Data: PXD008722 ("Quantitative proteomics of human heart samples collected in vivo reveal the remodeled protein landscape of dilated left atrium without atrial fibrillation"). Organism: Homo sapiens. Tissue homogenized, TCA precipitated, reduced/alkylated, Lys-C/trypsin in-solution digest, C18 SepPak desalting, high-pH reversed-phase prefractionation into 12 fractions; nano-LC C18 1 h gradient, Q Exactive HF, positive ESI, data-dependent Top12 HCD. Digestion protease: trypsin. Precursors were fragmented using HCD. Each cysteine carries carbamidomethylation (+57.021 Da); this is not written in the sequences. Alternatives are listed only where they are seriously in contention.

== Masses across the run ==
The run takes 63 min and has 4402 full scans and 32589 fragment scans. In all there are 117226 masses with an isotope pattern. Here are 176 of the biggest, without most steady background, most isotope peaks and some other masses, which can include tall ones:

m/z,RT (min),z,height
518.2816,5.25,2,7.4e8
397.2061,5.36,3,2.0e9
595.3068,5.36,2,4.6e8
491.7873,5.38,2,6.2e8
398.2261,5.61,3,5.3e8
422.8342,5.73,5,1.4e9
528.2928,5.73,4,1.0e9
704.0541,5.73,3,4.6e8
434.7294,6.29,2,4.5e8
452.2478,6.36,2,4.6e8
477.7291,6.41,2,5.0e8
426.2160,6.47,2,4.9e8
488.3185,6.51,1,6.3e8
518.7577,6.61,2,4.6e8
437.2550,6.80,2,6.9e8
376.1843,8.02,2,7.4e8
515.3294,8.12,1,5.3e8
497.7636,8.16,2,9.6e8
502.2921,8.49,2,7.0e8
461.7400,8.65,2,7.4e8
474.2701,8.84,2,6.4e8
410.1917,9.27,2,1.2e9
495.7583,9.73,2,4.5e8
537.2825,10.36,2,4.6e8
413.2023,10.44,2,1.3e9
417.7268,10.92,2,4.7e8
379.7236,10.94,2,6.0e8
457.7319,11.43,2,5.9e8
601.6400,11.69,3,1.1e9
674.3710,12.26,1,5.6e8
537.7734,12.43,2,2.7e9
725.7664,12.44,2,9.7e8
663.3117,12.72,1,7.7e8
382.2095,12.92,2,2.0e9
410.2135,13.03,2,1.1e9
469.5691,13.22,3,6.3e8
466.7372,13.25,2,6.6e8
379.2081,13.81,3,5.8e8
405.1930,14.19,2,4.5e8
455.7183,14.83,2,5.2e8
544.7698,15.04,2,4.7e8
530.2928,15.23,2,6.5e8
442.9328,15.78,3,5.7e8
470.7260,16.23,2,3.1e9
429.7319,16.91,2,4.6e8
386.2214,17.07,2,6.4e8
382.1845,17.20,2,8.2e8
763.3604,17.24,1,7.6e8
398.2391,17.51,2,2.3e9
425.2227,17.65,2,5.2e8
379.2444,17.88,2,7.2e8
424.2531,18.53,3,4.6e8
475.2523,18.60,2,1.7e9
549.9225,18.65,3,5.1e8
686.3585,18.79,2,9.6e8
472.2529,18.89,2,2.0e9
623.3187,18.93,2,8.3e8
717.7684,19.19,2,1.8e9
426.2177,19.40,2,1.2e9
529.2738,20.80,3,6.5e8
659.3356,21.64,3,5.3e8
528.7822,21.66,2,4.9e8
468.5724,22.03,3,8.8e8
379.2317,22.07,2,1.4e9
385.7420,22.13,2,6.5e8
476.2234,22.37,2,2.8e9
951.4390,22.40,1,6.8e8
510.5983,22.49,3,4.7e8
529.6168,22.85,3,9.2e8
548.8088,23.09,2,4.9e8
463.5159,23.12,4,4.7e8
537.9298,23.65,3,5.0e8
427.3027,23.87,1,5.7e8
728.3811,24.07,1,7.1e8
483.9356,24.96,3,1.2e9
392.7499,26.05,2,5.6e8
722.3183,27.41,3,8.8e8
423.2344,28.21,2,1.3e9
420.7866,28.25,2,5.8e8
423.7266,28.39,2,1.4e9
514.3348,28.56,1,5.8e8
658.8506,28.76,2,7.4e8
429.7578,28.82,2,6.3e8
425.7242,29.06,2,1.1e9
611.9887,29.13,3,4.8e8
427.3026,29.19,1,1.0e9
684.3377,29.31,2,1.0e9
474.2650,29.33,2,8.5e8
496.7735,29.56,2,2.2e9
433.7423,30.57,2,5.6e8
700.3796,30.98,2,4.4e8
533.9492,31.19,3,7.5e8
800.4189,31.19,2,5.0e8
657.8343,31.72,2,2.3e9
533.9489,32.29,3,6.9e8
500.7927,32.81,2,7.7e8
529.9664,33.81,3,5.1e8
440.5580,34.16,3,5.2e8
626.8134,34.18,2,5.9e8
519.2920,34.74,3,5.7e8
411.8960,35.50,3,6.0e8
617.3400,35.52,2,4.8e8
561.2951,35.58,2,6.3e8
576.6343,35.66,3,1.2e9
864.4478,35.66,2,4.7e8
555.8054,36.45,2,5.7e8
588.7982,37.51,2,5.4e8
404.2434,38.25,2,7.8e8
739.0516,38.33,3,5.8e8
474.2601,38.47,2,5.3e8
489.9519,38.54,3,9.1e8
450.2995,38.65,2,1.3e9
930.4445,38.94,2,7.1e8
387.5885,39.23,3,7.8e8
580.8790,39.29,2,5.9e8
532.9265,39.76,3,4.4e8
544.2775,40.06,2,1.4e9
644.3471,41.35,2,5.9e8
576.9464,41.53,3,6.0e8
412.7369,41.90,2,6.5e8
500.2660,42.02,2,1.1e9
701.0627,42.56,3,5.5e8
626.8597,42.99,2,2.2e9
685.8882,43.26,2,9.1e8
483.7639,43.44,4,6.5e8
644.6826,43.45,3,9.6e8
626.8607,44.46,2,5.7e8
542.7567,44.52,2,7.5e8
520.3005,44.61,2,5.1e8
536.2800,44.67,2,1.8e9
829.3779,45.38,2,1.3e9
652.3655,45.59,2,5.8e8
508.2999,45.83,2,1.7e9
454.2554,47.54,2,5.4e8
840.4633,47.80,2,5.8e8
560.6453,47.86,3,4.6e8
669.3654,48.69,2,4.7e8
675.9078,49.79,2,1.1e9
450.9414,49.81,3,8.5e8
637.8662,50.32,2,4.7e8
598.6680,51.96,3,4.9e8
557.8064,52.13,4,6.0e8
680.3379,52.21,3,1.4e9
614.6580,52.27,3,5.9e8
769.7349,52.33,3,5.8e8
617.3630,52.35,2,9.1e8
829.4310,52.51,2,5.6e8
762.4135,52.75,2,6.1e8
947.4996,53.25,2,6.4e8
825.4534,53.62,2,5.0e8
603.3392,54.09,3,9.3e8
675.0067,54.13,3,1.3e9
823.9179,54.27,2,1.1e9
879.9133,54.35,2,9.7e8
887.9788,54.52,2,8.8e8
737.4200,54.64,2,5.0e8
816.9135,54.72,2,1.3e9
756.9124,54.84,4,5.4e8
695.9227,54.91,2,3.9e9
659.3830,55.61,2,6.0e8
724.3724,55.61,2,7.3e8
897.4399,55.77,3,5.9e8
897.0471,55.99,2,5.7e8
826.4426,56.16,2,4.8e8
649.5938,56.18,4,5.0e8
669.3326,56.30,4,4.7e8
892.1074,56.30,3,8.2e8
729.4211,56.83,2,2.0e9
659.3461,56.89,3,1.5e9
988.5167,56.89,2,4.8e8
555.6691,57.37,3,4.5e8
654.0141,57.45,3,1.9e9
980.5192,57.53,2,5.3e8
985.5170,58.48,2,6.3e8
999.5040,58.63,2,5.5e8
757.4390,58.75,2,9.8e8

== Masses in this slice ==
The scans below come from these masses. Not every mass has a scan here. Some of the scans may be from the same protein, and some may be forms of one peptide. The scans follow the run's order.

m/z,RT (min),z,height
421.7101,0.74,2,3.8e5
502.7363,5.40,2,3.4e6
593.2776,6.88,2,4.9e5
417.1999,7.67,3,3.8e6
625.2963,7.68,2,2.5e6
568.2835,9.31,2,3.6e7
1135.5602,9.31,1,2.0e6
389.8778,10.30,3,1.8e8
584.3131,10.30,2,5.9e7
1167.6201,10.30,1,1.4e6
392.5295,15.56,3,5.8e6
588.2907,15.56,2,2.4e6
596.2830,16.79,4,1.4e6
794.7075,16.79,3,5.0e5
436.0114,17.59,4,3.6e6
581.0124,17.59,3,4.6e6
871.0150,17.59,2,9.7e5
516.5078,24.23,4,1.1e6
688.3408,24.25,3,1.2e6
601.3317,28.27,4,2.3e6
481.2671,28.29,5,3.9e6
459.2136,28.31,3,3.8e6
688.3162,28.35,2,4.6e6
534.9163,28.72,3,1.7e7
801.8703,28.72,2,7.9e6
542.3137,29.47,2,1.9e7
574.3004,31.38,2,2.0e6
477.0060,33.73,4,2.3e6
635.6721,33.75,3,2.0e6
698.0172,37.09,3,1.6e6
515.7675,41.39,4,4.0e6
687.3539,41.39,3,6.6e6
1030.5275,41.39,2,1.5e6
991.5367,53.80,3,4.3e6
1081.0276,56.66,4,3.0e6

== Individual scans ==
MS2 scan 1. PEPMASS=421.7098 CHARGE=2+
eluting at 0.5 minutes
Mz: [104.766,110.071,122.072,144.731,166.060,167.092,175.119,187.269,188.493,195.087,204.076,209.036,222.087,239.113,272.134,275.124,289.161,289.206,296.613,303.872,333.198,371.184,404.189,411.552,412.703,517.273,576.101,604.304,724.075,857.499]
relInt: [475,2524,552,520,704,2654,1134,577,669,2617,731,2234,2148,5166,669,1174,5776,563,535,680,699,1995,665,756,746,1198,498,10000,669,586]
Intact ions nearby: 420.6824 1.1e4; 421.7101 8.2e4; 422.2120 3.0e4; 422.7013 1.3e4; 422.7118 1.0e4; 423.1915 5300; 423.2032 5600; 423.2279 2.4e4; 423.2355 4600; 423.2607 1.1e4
Assigned peaks:
110.071 imm. H
175.119 y1+
239.113 b2+
272.134 y2-NH3+
289.161 y2+
371.184 y6++
404.189 y3+
412.703 parent-H2O++
517.273 y4+
604.304 y5+
Putative IDs:
- THSLDNR - 0.99
Protein: Interferon alpha-1/13 (IFNA1, P01562) (or a close relative)

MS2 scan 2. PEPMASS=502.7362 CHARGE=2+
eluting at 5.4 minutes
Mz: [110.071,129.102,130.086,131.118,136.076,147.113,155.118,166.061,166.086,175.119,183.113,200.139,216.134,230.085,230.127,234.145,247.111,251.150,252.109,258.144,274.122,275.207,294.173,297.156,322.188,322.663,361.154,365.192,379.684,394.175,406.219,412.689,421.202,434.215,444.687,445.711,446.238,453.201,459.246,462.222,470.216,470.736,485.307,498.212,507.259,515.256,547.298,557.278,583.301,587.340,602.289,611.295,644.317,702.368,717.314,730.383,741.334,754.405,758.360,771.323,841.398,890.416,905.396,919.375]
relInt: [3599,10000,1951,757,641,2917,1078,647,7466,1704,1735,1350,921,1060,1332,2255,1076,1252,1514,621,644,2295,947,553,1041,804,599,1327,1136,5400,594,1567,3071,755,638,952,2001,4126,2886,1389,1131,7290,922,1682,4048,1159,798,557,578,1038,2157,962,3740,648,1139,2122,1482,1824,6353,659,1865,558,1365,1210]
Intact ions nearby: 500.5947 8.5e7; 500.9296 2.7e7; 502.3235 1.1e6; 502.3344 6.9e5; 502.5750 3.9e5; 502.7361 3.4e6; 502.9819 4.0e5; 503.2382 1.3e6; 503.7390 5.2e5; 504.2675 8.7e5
Assigned peaks:
110.071 imm. H
129.102 y1-H2O+
130.086 y1-NH3+
147.113 y1+
183.113 b2-CH4SO+
216.134 y2-H2O+
234.145 y2+
247.111 b2+
297.156 b3-CH4SO+
322.663 y5++
361.154 b3+
365.192 int NHI
379.684 y6++
394.175 y3+
421.202 y7-CH4SO++
434.215 b4-CH4SO+
444.687 y7-NH3++
453.201 y7++
470.216 a4+
470.736 parent-CH4SO++
498.212 b4+
507.259 y4+
547.298 b5-CH4SO+
583.301 a5+
611.295 b5+
644.317 y5+
741.334 y6-NH3+
758.360 y6+
771.323 b6+
841.398 y7-CH4SO+
905.396 y7+
Putative IDs:
- VM[+15.9949]NHICSK - 0.99
Protein: Afamin (AFM, P43652)

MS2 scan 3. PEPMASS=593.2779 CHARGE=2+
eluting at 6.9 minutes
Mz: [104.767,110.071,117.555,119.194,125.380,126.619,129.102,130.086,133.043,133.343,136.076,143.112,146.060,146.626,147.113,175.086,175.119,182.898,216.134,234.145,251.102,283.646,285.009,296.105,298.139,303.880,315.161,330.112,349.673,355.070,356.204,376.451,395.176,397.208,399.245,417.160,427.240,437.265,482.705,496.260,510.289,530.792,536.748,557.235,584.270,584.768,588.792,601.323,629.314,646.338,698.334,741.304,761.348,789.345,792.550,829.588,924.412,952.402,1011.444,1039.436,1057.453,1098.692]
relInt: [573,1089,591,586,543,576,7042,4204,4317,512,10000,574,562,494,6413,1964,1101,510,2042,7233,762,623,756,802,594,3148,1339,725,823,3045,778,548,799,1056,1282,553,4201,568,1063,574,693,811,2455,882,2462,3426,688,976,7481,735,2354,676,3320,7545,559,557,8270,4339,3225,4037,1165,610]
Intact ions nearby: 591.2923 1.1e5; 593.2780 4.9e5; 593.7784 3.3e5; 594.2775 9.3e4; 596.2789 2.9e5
Assigned peaks:
129.102 y1-H2O+
130.086 y1-NH3+
133.043 imm. C(cam)
136.076 imm. Y
147.113 y1+
216.134 y2-H2O+
234.145 y2+
251.102 int YS
315.161 b5++
356.204 b3+
395.176 b6++
397.208 y3+
399.245 a4+
427.240 b4+
557.235 y4+
584.270 parent-H2O++
584.768 parent-NH3++
601.323 a5+
629.314 b5+
741.304 y5-H2O+
761.348 a6+
789.345 b6+
924.412 a7+
952.402 b7+
1011.444 y8-H2O+
1039.436 b8+
Putative IDs:
- RAQAW[+15.9949]CYSK - 0.90
Protein: Ras-related protein Rab-7a (RAB7A, P51149)

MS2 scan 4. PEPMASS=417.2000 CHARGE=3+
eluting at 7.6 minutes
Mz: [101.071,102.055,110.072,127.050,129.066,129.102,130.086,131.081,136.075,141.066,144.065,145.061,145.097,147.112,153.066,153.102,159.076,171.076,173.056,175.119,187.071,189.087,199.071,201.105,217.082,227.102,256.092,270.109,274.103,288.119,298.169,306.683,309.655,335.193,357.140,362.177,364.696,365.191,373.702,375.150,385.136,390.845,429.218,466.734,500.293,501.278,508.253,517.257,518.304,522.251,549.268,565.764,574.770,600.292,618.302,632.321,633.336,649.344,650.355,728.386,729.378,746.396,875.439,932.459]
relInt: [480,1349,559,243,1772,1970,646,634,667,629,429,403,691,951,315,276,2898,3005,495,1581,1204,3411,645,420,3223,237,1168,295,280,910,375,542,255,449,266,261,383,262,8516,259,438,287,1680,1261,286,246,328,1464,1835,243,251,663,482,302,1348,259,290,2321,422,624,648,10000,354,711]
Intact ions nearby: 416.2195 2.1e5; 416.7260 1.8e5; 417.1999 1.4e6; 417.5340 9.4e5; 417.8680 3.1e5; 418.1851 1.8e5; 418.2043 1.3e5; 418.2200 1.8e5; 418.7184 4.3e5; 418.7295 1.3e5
Assigned peaks:
102.055 imm. E
129.102 y1-H2O+
130.086 y1-NH3+
131.081 int TG-CO
141.066 int TG-H2O
147.112 y1+
159.076 int TG
187.071 int GE
189.087 a2+
199.071 b2-H2O+
217.082 b2+
227.102 int EP
256.092 int DTG-H2O
270.109 int TGE-H2O
274.103 int DTG
288.119 int TGE
357.140 b4-H2O+
364.696 y7-H2O++
365.191 y7-NH3++
373.702 y7++
375.150 b4+
429.218 y8-H2O++
466.734 y9++
500.293 y5-H2O+
501.278 y5-NH3+
508.253 y10-H2O++
517.257 y10++
518.304 y5+
565.764 y11-H2O++
574.770 y11++
600.292 int PMGRGT
632.321 y6-NH3+
649.344 y6+
728.386 y7-H2O+
746.396 y7+
875.439 y8+
932.459 y9+
Putative IDs:
- TDTGEPMGRGTK - 0.99
Protein: Heat shock protein HSP 90-alpha (HSP90AA1, P07900)

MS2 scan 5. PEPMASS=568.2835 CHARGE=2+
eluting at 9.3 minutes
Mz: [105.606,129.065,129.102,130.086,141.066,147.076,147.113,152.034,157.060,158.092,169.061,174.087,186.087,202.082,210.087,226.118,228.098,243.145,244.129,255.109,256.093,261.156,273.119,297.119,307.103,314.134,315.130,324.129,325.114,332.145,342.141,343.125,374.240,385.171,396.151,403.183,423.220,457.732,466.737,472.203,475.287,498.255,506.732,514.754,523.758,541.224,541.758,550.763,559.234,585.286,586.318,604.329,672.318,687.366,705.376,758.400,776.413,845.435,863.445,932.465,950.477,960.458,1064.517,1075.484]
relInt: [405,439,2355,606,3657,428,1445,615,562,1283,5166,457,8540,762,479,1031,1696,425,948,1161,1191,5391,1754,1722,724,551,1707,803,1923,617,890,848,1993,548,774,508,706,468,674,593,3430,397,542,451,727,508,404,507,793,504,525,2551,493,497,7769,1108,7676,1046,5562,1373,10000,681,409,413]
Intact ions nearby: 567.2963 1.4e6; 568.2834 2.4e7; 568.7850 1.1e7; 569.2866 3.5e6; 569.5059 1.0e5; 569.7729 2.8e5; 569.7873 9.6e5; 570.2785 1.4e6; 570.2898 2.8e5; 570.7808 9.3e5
Assigned peaks:
129.102 y1-H2O+
130.086 y1-NH3+
147.113 y1+
158.092 a2+
169.061 b2-NH3+
174.087 int NS-CO
186.087 b2+
202.082 int NS
243.145 y2-H2O+
244.129 y2-NH3+
255.109 b3-H2O+
256.093 b3-NH3+
261.156 y2+
273.119 b3+
314.134 int TET-H2O
332.145 int TET
342.141 b4-H2O+
343.125 b4-NH3+
374.240 y3+
403.183 int ATET
423.220 y8-H2O++
466.737 y9-H2O++
475.287 y4+
523.758 y10-H2O++
586.318 y5-H2O+
604.329 y5+
687.366 y6-H2O+
705.376 y6+
758.400 y7-H2O+
776.413 y7+
845.435 y8-H2O+
863.445 y8+
932.465 y9-H2O+
950.477 y9+
1064.517 y10+
Putative IDs:
- ANSSATETINK - 0.99
Protein: Desmoplakin (DSP, P15924)

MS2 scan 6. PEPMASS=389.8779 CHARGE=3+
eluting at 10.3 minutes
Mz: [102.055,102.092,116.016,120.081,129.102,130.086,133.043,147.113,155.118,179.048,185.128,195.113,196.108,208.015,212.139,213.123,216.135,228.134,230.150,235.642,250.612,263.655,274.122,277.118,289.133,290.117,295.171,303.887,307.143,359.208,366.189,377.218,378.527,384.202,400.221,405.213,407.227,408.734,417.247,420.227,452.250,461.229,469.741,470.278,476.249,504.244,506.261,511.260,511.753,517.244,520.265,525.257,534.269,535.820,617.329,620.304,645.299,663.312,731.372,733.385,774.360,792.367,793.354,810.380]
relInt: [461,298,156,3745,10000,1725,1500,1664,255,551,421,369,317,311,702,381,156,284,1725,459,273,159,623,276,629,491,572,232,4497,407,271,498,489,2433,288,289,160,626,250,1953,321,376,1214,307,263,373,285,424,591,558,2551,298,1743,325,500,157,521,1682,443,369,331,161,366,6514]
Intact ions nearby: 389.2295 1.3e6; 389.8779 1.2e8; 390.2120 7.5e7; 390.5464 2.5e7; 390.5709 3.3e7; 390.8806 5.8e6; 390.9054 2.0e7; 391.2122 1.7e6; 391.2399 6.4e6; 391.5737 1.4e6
Assigned peaks:
102.055 imm. E
120.081 imm. F
129.102 y1-H2O+
130.086 y1-NH3+
133.043 imm. C(cam)
147.113 y1+
212.139 b2-H2O+
213.123 b2-NH3+
228.134 int NL
230.150 b2+
274.122 int LC
277.118 int FE
289.133 y2-H2O+
290.117 y2-NH3+
307.143 y2+
359.208 int TKF-H2O
366.189 b6-NH3++
377.218 int TKF
384.202 parent-NH3+++
405.213 int KFE
420.227 y3+
461.229 y7-NH3++
469.741 y7++
504.244 int FENL
506.261 int TKFE
511.260 b8++
511.753 y8-NH3++
517.244 y4-NH3+
520.265 y8++
534.269 y4+
617.329 b5-NH3+
645.299 y5-H2O+
663.312 y5+
731.372 b6-NH3+
792.367 y6-H2O+
793.354 y6-NH3+
810.380 y6+
Putative IDs:
- KTKFENLCK - 0.99
Protein: Heat shock protein HSP 90-alpha (HSP90AA1, P07900) (or a close relative)

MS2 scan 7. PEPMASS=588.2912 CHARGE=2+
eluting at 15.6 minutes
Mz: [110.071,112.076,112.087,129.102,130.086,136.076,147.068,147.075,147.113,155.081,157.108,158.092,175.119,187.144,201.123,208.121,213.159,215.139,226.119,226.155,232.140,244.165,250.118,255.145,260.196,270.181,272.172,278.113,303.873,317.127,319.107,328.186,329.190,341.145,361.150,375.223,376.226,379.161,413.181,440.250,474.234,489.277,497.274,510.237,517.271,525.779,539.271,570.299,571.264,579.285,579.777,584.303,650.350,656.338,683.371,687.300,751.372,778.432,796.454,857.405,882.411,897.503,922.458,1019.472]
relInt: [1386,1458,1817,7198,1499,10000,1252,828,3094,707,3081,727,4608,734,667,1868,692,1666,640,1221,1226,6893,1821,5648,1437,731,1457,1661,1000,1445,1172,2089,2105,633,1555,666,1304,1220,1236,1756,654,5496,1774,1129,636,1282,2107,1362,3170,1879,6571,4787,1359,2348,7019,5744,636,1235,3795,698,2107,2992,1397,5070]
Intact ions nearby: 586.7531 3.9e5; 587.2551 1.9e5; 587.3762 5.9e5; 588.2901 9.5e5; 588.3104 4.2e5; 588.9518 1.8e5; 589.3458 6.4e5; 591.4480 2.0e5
Assigned peaks:
110.071 imm. H
112.087 imm. R-NH3
157.108 y1-H2O+
158.092 y1-NH3+
175.119 y1+
232.140 y2+
489.277 y5+
510.237 y9++
579.285 parent-H2O++
579.777 parent-NH3++
687.300 b5+
751.372 y7+
857.405 b7+
882.411 y8+
1019.472 y9+
Putative IDs:
- RHMFDVASGR - 0.99
Protein: Spermatogenesis-associated protein 20 (SPATA20, Q8TB22)

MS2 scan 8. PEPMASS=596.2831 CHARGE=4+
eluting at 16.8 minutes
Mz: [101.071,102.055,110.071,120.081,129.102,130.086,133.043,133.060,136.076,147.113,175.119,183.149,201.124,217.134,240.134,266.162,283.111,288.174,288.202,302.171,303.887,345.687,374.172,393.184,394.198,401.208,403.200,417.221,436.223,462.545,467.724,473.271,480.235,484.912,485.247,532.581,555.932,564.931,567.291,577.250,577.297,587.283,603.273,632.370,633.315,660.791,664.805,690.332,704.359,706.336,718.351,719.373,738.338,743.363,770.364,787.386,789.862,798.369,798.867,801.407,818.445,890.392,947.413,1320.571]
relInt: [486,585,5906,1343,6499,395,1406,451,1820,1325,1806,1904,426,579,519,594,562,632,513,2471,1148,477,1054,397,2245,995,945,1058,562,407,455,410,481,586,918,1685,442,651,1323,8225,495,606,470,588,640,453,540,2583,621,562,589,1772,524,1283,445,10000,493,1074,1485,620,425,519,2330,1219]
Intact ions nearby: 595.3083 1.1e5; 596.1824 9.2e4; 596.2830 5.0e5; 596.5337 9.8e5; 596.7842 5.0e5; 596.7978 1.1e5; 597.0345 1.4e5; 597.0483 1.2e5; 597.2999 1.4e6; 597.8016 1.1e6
Assigned peaks:
101.071 imm. Q
102.055 imm. E
110.071 imm. H
120.081 imm. F
133.043 imm. C(cam)
175.119 y1+
201.124 int LS
266.162 b2+
302.171 b5++
345.687 b6++
374.172 int PFE
394.198 y6++
403.200 b7++
417.221 y3+
436.223 b11+++
467.724 b8++
532.581 b13+++
564.931 b14+++
577.250 y4+
660.791 y10++
690.332 y5+
718.351 b12++
770.364 y6-NH3+
787.386 y6+
798.369 b13++
798.867 b13++ M+1
890.392 y14++
947.413 y7+
1320.571 y10+
Putative IDs:
- HKLSHSDEKPFECPICNQR - 0.99
Protein: Vascular endothelial zinc finger 1 (VEZF1, Q14119)

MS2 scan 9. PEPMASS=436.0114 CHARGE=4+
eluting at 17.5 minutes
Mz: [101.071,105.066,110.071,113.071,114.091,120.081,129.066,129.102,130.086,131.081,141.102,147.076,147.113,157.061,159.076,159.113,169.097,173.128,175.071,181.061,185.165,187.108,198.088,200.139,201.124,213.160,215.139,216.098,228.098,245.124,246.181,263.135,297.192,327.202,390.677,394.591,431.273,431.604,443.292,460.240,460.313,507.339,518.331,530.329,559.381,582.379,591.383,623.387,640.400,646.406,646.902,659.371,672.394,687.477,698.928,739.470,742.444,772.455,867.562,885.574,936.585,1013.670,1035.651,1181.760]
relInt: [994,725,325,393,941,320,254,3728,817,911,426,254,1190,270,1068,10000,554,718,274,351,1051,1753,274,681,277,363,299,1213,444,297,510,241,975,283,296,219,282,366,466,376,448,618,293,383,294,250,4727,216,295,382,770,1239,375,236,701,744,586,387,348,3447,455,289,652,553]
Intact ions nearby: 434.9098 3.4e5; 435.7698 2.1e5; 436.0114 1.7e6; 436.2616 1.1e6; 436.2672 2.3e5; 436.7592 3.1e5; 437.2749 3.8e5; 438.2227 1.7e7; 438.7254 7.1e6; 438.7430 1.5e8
Assigned peaks:
101.071 imm. Q
129.102 y1-H2O+
130.086 y1-NH3+
131.081 int AS-CO
147.076 int SS-CO
147.113 y1+
157.061 int SS-H2O
159.076 int AS
159.113 a2+
169.097 b2-H2O+
173.128 int VT-CO
175.071 int SS
185.165 int LV-CO
187.108 b2+
198.088 int SQ-H2O
200.139 int AK
201.124 int VT
213.160 int LV
215.139 int TL
216.098 int SQ
246.181 y2+
297.192 int PAK
327.202 int KPT
394.591 y11+++
443.292 y8++
460.313 y4+
507.339 y9++
559.381 y5+
582.379 y11-H2O++
591.383 y11++
623.387 int PAKPTK
640.400 int PTKVTL
646.406 y12-H2O++
646.902 y12-NH3++
687.477 y6+
698.928 y13++
742.444 y14++
867.562 y8-H2O+
885.574 y8+
1013.670 y9+
1181.760 y11+
Putative IDs:
- SVASSQPAKPTKVTLVK - 0.99
Protein: Tight junction protein 1 (TJP1, Q07157)

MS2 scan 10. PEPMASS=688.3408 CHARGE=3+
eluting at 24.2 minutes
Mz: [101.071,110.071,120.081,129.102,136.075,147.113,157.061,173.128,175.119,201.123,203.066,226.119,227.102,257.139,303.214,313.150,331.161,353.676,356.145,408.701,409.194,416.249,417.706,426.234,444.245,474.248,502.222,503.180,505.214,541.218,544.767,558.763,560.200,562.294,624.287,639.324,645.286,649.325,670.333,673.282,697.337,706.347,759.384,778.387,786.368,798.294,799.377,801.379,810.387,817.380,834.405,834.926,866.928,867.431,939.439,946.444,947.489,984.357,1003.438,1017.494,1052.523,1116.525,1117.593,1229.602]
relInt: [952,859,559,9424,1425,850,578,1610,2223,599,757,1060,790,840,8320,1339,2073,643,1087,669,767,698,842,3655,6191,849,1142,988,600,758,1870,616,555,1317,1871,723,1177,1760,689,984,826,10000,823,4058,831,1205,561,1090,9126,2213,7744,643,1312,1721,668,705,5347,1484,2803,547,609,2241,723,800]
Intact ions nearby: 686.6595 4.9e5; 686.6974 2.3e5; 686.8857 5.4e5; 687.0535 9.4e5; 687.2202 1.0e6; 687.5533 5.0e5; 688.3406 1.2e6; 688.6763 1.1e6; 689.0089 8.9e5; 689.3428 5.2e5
Assigned peaks:
101.071 imm. Q
175.119 y1+
203.066 b2+
227.102 int PE
303.214 y2+
313.150 b3-H2O+
331.161 b3+
353.676 y7++
356.145 int PEE
408.701 y8-H2O++
409.194 y8-NH3++
416.249 a4+
417.706 y8++
426.234 b4-H2O+
444.245 b4+
474.248 y9++
502.222 b9++
503.180 int PEEM[+15.9949]
558.763 b10++
560.200 int PEEM[+15.9949]G
562.294 y5+
649.325 y6+
670.333 b6+
673.282 int PEEM[+15.9949]GL
697.337 y13++
706.347 y7+
778.387 y15-CH4SO++
786.368 b15-NH3++
799.377 b7+
801.379 y15-H2O++
810.387 y15++
817.380 y8-NH3+
834.405 y8+
834.926 y16-CH4SO++
866.928 y16++
867.431 y16++ M+1
939.439 b9-CH4SO+
947.489 y9+
1003.438 b9+
1052.523 b10-CH4SO+
1116.525 b10+
1117.593 y11+
1229.602 b11+
Putative IDs:
- SDKLPEEM[+15.9949]GLLQGSSGDKR - 0.99
Protein: Cell surface glycoprotein MUC18 (MCAM, P43121)

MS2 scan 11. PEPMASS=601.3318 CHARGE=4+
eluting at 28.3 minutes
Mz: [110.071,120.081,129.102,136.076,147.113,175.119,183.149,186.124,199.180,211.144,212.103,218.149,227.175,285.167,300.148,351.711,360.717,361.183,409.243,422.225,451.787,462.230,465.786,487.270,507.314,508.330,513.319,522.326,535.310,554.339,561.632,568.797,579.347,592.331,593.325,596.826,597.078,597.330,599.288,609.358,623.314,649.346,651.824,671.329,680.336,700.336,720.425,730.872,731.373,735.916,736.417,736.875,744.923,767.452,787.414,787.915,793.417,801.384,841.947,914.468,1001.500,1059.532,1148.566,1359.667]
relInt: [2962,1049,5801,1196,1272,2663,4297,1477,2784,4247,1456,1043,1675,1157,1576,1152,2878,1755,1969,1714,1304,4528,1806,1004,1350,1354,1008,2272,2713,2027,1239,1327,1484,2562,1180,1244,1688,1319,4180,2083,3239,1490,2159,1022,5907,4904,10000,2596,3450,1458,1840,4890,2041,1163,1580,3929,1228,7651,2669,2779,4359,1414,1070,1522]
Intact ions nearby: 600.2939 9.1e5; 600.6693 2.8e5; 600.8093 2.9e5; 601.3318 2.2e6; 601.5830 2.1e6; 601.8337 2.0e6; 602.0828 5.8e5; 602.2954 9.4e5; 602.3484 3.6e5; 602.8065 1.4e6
Assigned peaks:
110.071 imm. H
120.081 imm. F
175.119 y1+
183.149 int PL-CO
186.124 int GK
199.180 int LL-CO
211.144 int PL
212.103 int GGP
227.175 int LL
285.167 b2+
300.148 y5++
351.711 b6-H2O++
360.717 b6++
361.183 y3+
409.243 b7++
422.225 b3+
462.230 y4+
465.786 b8++
507.314 a4+
513.319 b9-H2O++
522.326 b9++
535.310 b4+
561.632 y16+++
579.347 b11++
592.331 b5+
596.826 parent-H2O++++
597.078 parent-NH3++++
597.330 parent-NH3++++ M+1
599.288 y5+
623.314 y11++
651.824 y12++
671.329 y13-H2O++
680.336 y13++
700.336 y6+
720.425 b6+
735.916 b14-H2O++
736.417 b14-NH3++
736.875 y14++
744.923 b14++
793.417 y15++
801.384 y7+
841.947 y16++
914.468 y8+
1001.500 y9+
1148.566 y10+
1359.667 y13+
Putative IDs:
- QRHIGKPLLGGPFSLTTHTGER - 0.95
Protein: Protein SCO1 homolog, mitochondrial (SCO1, O75880)

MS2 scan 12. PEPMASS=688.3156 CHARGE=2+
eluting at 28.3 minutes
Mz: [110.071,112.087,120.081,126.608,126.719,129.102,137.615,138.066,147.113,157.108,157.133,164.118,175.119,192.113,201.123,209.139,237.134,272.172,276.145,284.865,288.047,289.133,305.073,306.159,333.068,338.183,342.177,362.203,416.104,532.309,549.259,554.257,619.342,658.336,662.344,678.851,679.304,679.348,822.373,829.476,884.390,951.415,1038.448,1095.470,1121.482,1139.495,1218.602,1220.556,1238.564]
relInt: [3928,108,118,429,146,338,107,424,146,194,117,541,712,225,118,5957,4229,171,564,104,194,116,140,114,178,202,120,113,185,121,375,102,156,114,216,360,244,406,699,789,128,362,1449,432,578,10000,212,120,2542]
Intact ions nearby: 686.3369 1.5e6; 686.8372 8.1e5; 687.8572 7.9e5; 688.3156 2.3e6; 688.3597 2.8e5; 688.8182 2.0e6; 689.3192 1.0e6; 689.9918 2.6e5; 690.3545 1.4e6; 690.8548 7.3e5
Assigned peaks:
110.071 imm. H
112.087 imm. R-NH3
157.108 y1-H2O+
175.119 y1+
201.123 int VT
209.139 a2+
237.134 b2+
289.133 y2-NH3+
306.159 y2+
338.183 b3+
549.259 y4+
554.257 b5+
662.344 y5+
679.304 parent-H2O++
822.373 y6+
884.390 b8+
951.415 y7+
1038.448 y8+
1121.482 y9-H2O+
1139.495 y9+
1220.556 y10-H2O+
1238.564 y10+
Putative IDs:
- HVTSECLGWMR - 0.99
Protein: Desmoplakin (DSP, P15924)

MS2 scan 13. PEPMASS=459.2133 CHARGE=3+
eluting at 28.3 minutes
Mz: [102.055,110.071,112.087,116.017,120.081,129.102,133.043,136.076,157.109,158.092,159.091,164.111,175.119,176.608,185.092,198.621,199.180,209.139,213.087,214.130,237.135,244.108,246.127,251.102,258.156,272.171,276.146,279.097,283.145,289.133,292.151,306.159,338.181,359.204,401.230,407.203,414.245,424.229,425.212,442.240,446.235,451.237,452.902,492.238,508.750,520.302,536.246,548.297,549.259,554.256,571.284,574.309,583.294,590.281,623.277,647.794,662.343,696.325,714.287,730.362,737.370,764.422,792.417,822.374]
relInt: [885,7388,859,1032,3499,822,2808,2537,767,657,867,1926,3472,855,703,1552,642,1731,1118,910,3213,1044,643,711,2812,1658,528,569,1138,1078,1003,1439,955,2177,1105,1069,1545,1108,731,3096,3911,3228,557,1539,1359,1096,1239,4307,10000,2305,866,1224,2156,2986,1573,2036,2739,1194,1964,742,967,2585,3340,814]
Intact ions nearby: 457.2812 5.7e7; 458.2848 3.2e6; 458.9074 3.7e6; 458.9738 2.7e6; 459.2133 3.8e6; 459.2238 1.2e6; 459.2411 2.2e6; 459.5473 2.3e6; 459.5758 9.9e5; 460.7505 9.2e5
The same neutral mass as scan 12, in a different charge state and at about the same time. Shared peaks include that scan's b2+, b3+, b5+, y1+, y2+, y4+, y5+ and y6+.
Assigned peaks:
102.055 imm. E
110.071 imm. H
112.087 imm. R-NH3
133.043 imm. C(cam)
157.109 y1-H2O+
158.092 y1-NH3+
159.091 imm. W
175.119 y1+
209.139 a2+
237.135 b2+
289.133 y2-NH3+
306.159 y2+
338.181 b3+
407.203 b4-H2O+
425.212 b4+
492.238 y3+
536.246 b5-H2O+
549.259 y4+
554.256 b5+
662.343 y5+
714.287 b6+
822.374 y6+
Putative IDs:
- HVTSECLGWMR - 0.99
Protein: Desmoplakin (DSP, P15924)
Likely interfering peptide: RPFFPFHSPSR, charge 3, m/z 458.91; its peaks: y3+ 359.204, b3+ 401.230, y4+ 446.235, b4+ 548.297, y5+ 583.294, y6+ 730.362, b6+ 792.417

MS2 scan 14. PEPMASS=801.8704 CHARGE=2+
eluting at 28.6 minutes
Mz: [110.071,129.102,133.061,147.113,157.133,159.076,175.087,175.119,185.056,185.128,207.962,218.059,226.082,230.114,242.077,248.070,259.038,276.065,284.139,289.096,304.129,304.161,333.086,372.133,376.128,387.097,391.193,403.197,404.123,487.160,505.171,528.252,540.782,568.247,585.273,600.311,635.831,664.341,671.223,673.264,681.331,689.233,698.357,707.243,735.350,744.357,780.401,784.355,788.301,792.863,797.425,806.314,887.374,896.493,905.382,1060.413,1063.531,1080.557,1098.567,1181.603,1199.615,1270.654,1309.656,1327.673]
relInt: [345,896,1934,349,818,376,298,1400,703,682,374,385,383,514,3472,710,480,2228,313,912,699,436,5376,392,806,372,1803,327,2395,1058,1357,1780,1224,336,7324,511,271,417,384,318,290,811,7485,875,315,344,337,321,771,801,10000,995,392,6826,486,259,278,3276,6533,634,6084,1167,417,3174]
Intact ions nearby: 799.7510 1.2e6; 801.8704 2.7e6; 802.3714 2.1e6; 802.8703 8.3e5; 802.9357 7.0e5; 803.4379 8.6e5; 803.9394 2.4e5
Assigned peaks:
110.071 imm. H
175.119 y1+
218.059 int CG
230.114 int GAT
248.070 a2+
276.065 b2+
289.096 int CGA
304.129 int TW[+15.9949]
304.161 y2+
333.086 b3+
376.128 a4+
391.193 y3+
403.197 int TW[+15.9949]V
404.123 b4+
487.160 b5-H2O+
505.171 b5+
528.252 y4+
540.782 y9-H2O++
568.247 y5-NH3+
585.273 y5+
600.311 y10++
635.831 y11++
664.341 y12++
681.331 y6-NH3+
689.233 b6-H2O+
698.357 y6+
707.243 b6+
735.350 y13-H2O++
744.357 y13++
780.401 y7-NH3+
788.301 b7-H2O+
792.863 parent-H2O++
797.425 y7+
806.314 b7+
887.374 b8-H2O+
896.493 y8+
905.382 b8+
1080.557 y9-H2O+
1098.567 y9+
1181.603 y10-H2O+
1199.615 y10+
1270.654 y11+
1309.656 y12-H2O+
1327.673 y12+
Putative IDs:
- DCGATW[+15.9949]VVLGHSER - 0.90
Protein: Triosephosphate isomerase (TPI1, P60174)

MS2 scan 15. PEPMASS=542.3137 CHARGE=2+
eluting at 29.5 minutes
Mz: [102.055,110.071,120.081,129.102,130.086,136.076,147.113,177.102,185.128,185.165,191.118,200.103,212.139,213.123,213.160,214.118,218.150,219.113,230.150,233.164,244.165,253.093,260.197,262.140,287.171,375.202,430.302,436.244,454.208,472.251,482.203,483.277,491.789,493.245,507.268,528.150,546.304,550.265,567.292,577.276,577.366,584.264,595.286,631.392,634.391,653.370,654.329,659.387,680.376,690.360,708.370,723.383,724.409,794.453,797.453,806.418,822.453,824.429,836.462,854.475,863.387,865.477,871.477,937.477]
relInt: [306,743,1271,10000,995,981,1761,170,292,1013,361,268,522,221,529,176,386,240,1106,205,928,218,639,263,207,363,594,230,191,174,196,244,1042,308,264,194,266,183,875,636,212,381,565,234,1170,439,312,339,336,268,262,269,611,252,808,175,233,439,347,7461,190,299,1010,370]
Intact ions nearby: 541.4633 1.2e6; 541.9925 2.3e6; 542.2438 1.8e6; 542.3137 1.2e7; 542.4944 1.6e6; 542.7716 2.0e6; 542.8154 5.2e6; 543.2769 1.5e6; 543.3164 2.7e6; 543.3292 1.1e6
Assigned peaks:
120.081 imm. F
129.102 y1-H2O+
130.086 y1-NH3+
136.076 imm. Y
147.113 y1+
212.139 b2-H2O+
213.123 b2-NH3+
230.150 b2+
260.197 y2+
287.171 b3+
375.202 int GFGL
430.302 y4+
483.277 y9-NH3++
491.789 y9++
577.366 y5+
634.391 y6+
654.329 b6+
797.453 y7+
806.418 b8-H2O+
824.429 b8+
854.475 y8+
Putative IDs:
- TKGYGFGLIK - 0.99
Protein: Non-selective voltage-gated ion channel VDAC1 (VDAC1, P21796)

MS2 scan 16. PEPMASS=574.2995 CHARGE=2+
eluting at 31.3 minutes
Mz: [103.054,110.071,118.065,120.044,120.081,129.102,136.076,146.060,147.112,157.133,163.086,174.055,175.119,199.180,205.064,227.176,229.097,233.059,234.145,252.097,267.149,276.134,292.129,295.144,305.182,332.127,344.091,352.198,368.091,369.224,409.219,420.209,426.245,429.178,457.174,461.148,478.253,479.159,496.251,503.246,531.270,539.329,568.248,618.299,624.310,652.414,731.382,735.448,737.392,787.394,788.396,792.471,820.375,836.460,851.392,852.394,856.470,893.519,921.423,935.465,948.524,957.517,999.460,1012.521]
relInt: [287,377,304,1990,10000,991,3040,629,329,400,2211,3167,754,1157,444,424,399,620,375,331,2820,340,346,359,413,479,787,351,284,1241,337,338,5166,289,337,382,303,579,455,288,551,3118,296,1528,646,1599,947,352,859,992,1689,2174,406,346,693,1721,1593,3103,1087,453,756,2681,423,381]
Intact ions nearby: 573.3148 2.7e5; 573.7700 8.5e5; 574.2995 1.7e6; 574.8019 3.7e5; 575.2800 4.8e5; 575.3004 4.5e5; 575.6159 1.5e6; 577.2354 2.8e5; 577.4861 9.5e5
Assigned peaks:
175.119 y1+
199.180 a2+
227.176 b2+
531.270 y4+
618.299 y5+
820.375 y6+
921.423 y7+
Putative IDs:
- LITW[+15.9949]SPVCR - 0.40
Protein: Glutathione peroxidase 1 (GPX1, P07203), if the peptide is right

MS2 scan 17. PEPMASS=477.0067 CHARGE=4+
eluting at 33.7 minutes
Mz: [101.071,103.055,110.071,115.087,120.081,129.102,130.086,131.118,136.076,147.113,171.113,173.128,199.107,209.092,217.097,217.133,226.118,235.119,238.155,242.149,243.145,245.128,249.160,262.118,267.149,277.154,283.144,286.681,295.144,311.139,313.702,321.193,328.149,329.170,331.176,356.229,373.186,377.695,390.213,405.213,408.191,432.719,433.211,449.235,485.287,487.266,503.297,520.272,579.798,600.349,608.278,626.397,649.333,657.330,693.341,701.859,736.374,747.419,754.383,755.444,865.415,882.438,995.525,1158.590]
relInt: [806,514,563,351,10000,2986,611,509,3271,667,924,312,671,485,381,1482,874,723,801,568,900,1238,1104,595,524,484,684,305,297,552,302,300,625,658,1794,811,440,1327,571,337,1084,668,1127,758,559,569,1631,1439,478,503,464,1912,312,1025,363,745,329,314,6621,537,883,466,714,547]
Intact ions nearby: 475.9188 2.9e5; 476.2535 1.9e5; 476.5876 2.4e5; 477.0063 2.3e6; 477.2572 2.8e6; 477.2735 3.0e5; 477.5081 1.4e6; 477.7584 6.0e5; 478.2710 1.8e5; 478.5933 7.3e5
Assigned peaks:
101.071 imm. Q
110.071 imm. H
120.081 imm. F
129.102 y1-H2O+
130.086 y1-NH3+
136.076 imm. Y
147.113 y1+
217.133 int PF-CO
226.118 int QP
235.119 int PH
242.149 int LQ
243.145 b4-H2O++
245.128 int PF
249.160 int YL-CO
262.118 b2+
277.154 int YL
283.144 int FY-CO
311.139 int FY
329.170 y7++
356.229 int NKI
373.186 b3-NH3+
377.695 y8++
390.213 b3+
405.213 int YLQ
408.191 int PFY
432.719 y9-H2O++
433.211 y9-NH3++
449.235 y5+
485.287 b4-H2O+
503.297 b4+
520.272 y6+
579.798 y11++
600.349 b5+
649.333 int PFYLQ
657.330 y7+
693.341 y13-NH3++
701.859 y13++
736.374 y8-H2O+
747.419 b6+
754.383 y8+
865.415 y9-NH3+
882.438 y9+
995.525 y10+
1158.590 y11+
Putative IDs:
- FNKIPFYLQPHASSGAK - 0.99
Protein: WD repeat-containing protein 48 (WDR48, Q8TAF3)

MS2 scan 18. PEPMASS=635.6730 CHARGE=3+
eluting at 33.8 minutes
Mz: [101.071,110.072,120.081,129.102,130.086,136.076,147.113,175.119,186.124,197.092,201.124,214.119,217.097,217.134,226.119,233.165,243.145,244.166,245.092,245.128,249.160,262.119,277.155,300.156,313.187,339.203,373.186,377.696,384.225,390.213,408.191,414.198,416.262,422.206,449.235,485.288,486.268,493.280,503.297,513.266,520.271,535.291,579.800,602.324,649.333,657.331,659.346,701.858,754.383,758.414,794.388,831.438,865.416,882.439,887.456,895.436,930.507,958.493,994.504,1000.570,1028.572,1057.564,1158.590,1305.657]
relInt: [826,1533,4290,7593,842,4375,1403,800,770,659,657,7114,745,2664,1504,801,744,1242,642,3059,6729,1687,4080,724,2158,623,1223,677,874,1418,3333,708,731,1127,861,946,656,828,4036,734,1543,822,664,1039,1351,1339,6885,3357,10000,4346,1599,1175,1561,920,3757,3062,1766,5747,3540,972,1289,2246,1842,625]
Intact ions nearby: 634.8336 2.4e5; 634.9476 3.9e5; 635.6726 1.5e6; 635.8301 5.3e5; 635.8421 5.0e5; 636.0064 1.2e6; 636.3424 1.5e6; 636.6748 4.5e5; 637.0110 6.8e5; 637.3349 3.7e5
Same neutral mass as scan 17, at another charge and at about the same time. Recurring here: scan 17's y6+, y7+, y8+, y8++, y9+, y11+, y11++ and y13++.
Assigned peaks:
101.071 imm. Q
110.072 imm. H
120.081 imm. F
129.102 y1-H2O+
130.086 y1-NH3+
136.076 imm. Y
147.113 y1+
201.124 y2-NH3+
243.145 b4-H2O++
245.092 b2-NH3+
262.119 b2+
339.203 int LQP
373.186 b3-NH3+
377.696 y8++
390.213 b3+
408.191 int PFY
449.235 y5+
485.288 b4-H2O+
486.268 b4-NH3+
503.297 b4+
520.271 y6+
579.800 y11++
649.333 int PFYLQ
657.331 y7+
701.858 y13++
754.383 y8+
865.416 y9-NH3+
882.439 y9+
1158.590 y11+
1305.657 y12+
Putative IDs:
- FNKIPFYLQPHASSGAK - 0.99
Protein: WD repeat-containing protein 48 (WDR48, Q8TAF3)

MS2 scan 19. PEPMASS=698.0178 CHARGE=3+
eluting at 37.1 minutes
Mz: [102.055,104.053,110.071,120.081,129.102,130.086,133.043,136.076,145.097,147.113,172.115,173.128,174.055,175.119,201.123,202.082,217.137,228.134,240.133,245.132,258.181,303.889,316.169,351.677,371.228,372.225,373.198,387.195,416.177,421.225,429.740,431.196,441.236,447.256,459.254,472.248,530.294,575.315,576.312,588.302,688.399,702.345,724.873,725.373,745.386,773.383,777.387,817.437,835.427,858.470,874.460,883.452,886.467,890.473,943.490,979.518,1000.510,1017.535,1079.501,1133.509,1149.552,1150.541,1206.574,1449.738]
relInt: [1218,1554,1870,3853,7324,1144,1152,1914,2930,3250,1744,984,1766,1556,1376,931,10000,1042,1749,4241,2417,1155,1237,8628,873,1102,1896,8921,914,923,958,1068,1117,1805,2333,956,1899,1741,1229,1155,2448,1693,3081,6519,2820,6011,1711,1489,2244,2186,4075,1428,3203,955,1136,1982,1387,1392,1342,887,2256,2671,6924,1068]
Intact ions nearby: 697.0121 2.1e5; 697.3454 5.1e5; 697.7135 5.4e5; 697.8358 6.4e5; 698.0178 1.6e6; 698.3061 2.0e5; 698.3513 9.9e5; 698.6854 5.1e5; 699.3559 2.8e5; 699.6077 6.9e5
Assigned peaks:
102.055 imm. E
110.071 imm. H
120.081 imm. F
129.102 y1-H2O+
130.086 y1-NH3+
147.113 y1+
202.082 int NS
228.134 int LGG
351.677 b5++
387.195 b6++
441.236 b3+
447.256 y4+
472.248 b8++
575.315 y5+
588.302 b4+
688.399 y6+
702.345 b5+
745.386 a6+
773.383 b6+
817.437 y7+
858.470 a7+
874.460 y8+
886.467 b7+
943.490 b8+
1000.510 b9+
1149.552 y10+
1206.574 y11+
Putative IDs:
- FRHFNALGGW[+31.9898]GELQNSVK - 0.90
Protein: Leukotriene A-4 hydrolase (LTA4H, P09960)

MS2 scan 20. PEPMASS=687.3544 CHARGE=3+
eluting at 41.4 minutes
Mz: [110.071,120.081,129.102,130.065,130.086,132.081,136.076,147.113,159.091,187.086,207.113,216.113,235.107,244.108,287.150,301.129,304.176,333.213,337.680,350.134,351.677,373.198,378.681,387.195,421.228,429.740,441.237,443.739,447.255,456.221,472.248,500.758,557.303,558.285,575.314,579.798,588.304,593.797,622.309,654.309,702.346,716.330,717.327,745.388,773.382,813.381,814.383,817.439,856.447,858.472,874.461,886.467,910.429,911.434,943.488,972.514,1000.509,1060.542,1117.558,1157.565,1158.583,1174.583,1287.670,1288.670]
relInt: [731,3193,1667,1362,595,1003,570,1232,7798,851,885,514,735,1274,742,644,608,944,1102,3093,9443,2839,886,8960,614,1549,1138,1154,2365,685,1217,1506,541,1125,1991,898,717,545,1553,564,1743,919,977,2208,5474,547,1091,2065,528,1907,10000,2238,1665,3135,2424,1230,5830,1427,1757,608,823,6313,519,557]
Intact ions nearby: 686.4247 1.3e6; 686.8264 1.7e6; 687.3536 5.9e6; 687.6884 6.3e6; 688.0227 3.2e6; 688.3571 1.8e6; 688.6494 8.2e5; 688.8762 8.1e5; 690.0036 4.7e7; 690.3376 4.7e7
Relative to scan 19, the neutral mass is about 31.99 Da lighter. The peaks in common include scan 19's b8+, b8++, b9+, y1+, y4+, y5+, y7+ and y8+. Moved by the same mass: scan 19's y10+ to 1117.558, y11+ to 1174.583.
Assigned peaks:
110.071 imm. H
120.081 imm. F
129.102 y1-H2O+
130.086 y1-NH3+
147.113 y1+
159.091 imm. W
216.113 int GW-CO
244.108 int GW
287.150 b2-NH3+
301.129 int GGW
304.176 b2+
333.213 y3+
351.677 b5++
378.681 b6-NH3++
387.195 b6++
441.237 b3+
443.739 b7++
447.255 y4+
472.248 b8++
500.758 b9++
557.303 y5-H2O+
558.285 y5-NH3+
575.314 y5+
588.304 b4+
593.797 b10++
622.309 b11++
702.346 b5+
745.388 a6+
773.382 b6+
817.439 y7+
856.447 y8-H2O+
858.472 a7+
874.461 y8+
886.467 b7+
943.488 b8+
972.514 a9+
1000.509 b9+
1060.542 y9+
1117.558 y10+
1157.565 y11-NH3+
1174.583 y11+
1287.670 y12+
1288.670 y12+ M+1
Putative IDs:
- FRHFNALGGWGELQNSVK - 0.99
Protein: Leukotriene A-4 hydrolase (LTA4H, P09960)

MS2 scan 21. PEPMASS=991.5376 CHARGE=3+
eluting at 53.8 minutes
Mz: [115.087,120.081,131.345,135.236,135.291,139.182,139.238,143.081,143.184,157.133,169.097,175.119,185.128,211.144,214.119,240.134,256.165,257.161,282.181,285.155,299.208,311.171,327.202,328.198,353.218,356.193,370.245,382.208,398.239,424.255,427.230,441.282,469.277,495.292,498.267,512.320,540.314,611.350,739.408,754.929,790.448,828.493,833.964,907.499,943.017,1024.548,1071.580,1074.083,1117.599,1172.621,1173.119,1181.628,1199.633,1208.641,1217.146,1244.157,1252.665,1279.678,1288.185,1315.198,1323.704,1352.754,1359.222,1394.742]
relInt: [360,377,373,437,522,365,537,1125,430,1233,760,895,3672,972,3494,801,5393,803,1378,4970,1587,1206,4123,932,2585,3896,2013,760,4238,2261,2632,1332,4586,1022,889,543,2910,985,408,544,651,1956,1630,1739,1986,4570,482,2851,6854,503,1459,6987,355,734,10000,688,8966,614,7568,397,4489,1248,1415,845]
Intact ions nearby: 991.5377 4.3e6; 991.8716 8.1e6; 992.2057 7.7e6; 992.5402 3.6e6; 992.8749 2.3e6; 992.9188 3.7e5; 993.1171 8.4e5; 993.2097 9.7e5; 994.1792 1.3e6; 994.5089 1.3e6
Assigned peaks:
115.087 int AA-CO
120.081 imm. F
143.081 int AA
157.133 a2+
175.119 y1+
185.128 b2+
211.144 int PL
214.119 int AAA
256.165 b3+
282.181 int PLA
285.155 int AAAA
299.208 a4+
327.202 b4+
370.245 a5+
398.239 b5+
441.282 a6+
469.277 b6+
512.320 a7+
540.314 b7+
611.350 b8+
739.408 b9+
754.929 y15++
790.448 y16++
828.493 y8+
833.964 y17++
907.499 y18++
943.017 y19++
1024.548 y20++
1071.580 y11+
1074.083 y21++
1117.599 y22++
1172.621 y23-H2O++
1173.119 y23-NH3++
1181.628 y23++
1208.641 y24-NH3++
1217.146 y24++
1244.157 y25-NH3++
1252.665 y25++
1279.678 y26-NH3++
1288.185 y26++
1315.198 y27-NH3++
1323.704 y27++
1352.754 y14+
1359.222 y28++
1394.742 y29++
Putative IDs:
- LAAAAAAAQSVYAFSARPLAGGEPVSLGSLR - 0.99
Protein: Glutathione peroxidase 1 (GPX1, P07203)

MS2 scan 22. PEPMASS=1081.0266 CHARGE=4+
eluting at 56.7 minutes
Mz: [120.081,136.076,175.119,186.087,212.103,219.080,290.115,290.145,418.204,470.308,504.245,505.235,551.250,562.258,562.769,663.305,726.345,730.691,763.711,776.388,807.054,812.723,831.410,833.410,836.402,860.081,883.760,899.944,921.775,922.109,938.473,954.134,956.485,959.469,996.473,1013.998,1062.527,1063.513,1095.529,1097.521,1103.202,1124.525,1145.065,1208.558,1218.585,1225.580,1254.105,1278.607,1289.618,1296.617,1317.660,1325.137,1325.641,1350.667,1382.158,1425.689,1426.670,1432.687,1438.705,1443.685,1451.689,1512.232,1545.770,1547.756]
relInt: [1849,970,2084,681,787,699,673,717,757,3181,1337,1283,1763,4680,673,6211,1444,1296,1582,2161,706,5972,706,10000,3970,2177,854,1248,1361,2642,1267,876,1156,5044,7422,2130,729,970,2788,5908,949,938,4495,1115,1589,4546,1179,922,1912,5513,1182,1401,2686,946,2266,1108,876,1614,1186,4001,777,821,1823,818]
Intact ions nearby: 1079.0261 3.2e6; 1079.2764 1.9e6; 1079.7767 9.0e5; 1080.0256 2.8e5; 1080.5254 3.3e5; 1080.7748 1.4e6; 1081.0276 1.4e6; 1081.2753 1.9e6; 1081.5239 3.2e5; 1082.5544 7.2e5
Assigned peaks:
120.081 imm. F
136.076 imm. Y
175.119 y1+
186.087 int AN
212.103 int NP
219.080 int M[+15.9949]A
290.115 int M[+15.9949]AA
290.145 y2+
418.204 y3+
505.235 y4+
551.250 b4+
562.258 y5+
562.769 b9++
663.305 y6+
726.345 b12++
730.691 b18+++
763.711 b19+++
776.388 y7+
812.723 b20+++
831.410 b14++
833.410 y8+
836.402 b21+++
860.081 b22+++
883.760 b23+++
899.944 b15++
921.775 b24+++
922.109 b24+++ M+1
956.485 b16++
959.469 b25+++
996.473 y9+
1013.998 b17++
1095.529 b18++
1097.521 y10+
1124.525 b9+
1145.065 b19++
1208.558 y11-NH3+
1218.585 b20++
1225.580 y11+
1254.105 b21++
1278.607 y12-H2O+
1289.618 b22++
1296.617 y12+
1325.137 b23++
1325.641 b23++ M+1
1382.158 b24++
1426.670 y13-NH3+
1438.705 b25++
1443.685 y13+
1451.689 b12+
1512.232 b26++
1547.756 b27++
Putative IDs:
- RCPHPLTFDVNNPLHLDYVM[+15.9949]AAANLFAQTYGLTGSQDR as its M+2 isotope - 0.99
Protein: Ubiquitin-like modifier-activating enzyme 1 (UBA1, P22314)

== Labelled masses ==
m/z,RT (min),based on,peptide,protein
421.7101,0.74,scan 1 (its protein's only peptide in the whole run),THSLDNR,IFNA1 (or a close relative) (rests on one peptide)
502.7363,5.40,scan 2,VM[+15.9949]NHICSK,AFM
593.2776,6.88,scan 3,RAQAW[+15.9949]CYSK,RAB7A
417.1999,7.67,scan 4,TDTGEPMGRGTK,HSP90AA1
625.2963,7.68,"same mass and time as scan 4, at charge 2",TDTGEPMGRGTK,HSP90AA1
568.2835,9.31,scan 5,ANSSATETINK,DSP
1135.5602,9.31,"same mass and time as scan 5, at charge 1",ANSSATETINK,DSP
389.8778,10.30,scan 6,KTKFENLCK,HSP90AA1 (or a close relative)
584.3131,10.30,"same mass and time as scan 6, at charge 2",KTKFENLCK,HSP90AA1 (or a close relative)
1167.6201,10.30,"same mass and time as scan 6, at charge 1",KTKFENLCK,HSP90AA1 (or a close relative)
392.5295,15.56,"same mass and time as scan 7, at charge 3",RHMFDVASGR,SPATA20
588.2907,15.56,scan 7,RHMFDVASGR,SPATA20
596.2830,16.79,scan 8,HKLSHSDEKPFECPICNQR,VEZF1
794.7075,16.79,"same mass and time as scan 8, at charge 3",HKLSHSDEKPFECPICNQR,VEZF1
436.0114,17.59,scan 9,SVASSQPAKPTKVTLVK,TJP1
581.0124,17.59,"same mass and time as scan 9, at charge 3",SVASSQPAKPTKVTLVK,TJP1
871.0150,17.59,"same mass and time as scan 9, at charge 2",SVASSQPAKPTKVTLVK,TJP1
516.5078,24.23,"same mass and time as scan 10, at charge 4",SDKLPEEM[+15.9949]GLLQGSSGDKR,MCAM
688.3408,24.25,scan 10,SDKLPEEM[+15.9949]GLLQGSSGDKR,MCAM
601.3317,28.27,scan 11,QRHIGKPLLGGPFSLTTHTGER,SCO1
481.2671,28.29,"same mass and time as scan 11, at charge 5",QRHIGKPLLGGPFSLTTHTGER,SCO1
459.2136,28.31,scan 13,HVTSECLGWMR,DSP
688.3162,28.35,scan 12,HVTSECLGWMR,DSP
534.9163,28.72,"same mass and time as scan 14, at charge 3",DCGATW[+15.9949]VVLGHSER,TPI1
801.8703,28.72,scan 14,DCGATW[+15.9949]VVLGHSER,TPI1
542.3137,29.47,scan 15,TKGYGFGLIK,VDAC1
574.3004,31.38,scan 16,LITW[+15.9949]SPVCR (only a guess),"GPX1, if the peptide is right"
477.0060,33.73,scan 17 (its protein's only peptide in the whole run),FNKIPFYLQPHASSGAK,WDR48 (rests on one peptide)
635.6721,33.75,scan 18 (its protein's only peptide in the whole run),FNKIPFYLQPHASSGAK,WDR48 (rests on one peptide)
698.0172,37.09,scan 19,FRHFNALGGW[+31.9898]GELQNSVK,LTA4H
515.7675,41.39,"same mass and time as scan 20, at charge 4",FRHFNALGGWGELQNSVK,LTA4H
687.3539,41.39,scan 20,FRHFNALGGWGELQNSVK,LTA4H
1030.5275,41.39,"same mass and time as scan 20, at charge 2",FRHFNALGGWGELQNSVK,LTA4H
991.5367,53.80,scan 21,LAAAAAAAQSVYAFSARPLAGGEPVSLGSLR,GPX1
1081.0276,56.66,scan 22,RCPHPLTFDVNNPLHLDYVM[+15.9949]AAANLFAQTYGLTGSQDR as its M+2 isotope,UBA1

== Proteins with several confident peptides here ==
- Scans 4 and 6: 2 peptides of Heat shock protein HSP 90-alpha (HSP90AA1, P07900). These scans cover residues 174-185 and 565-573 of its 732 residues. 1 of the peptides could also come from a close relative.
- Scans 5, 12 and 13: 2 peptides of Desmoplakin (DSP, P15924). These scans cover residues 186-196 and 1517-1527 of its 2871 residues.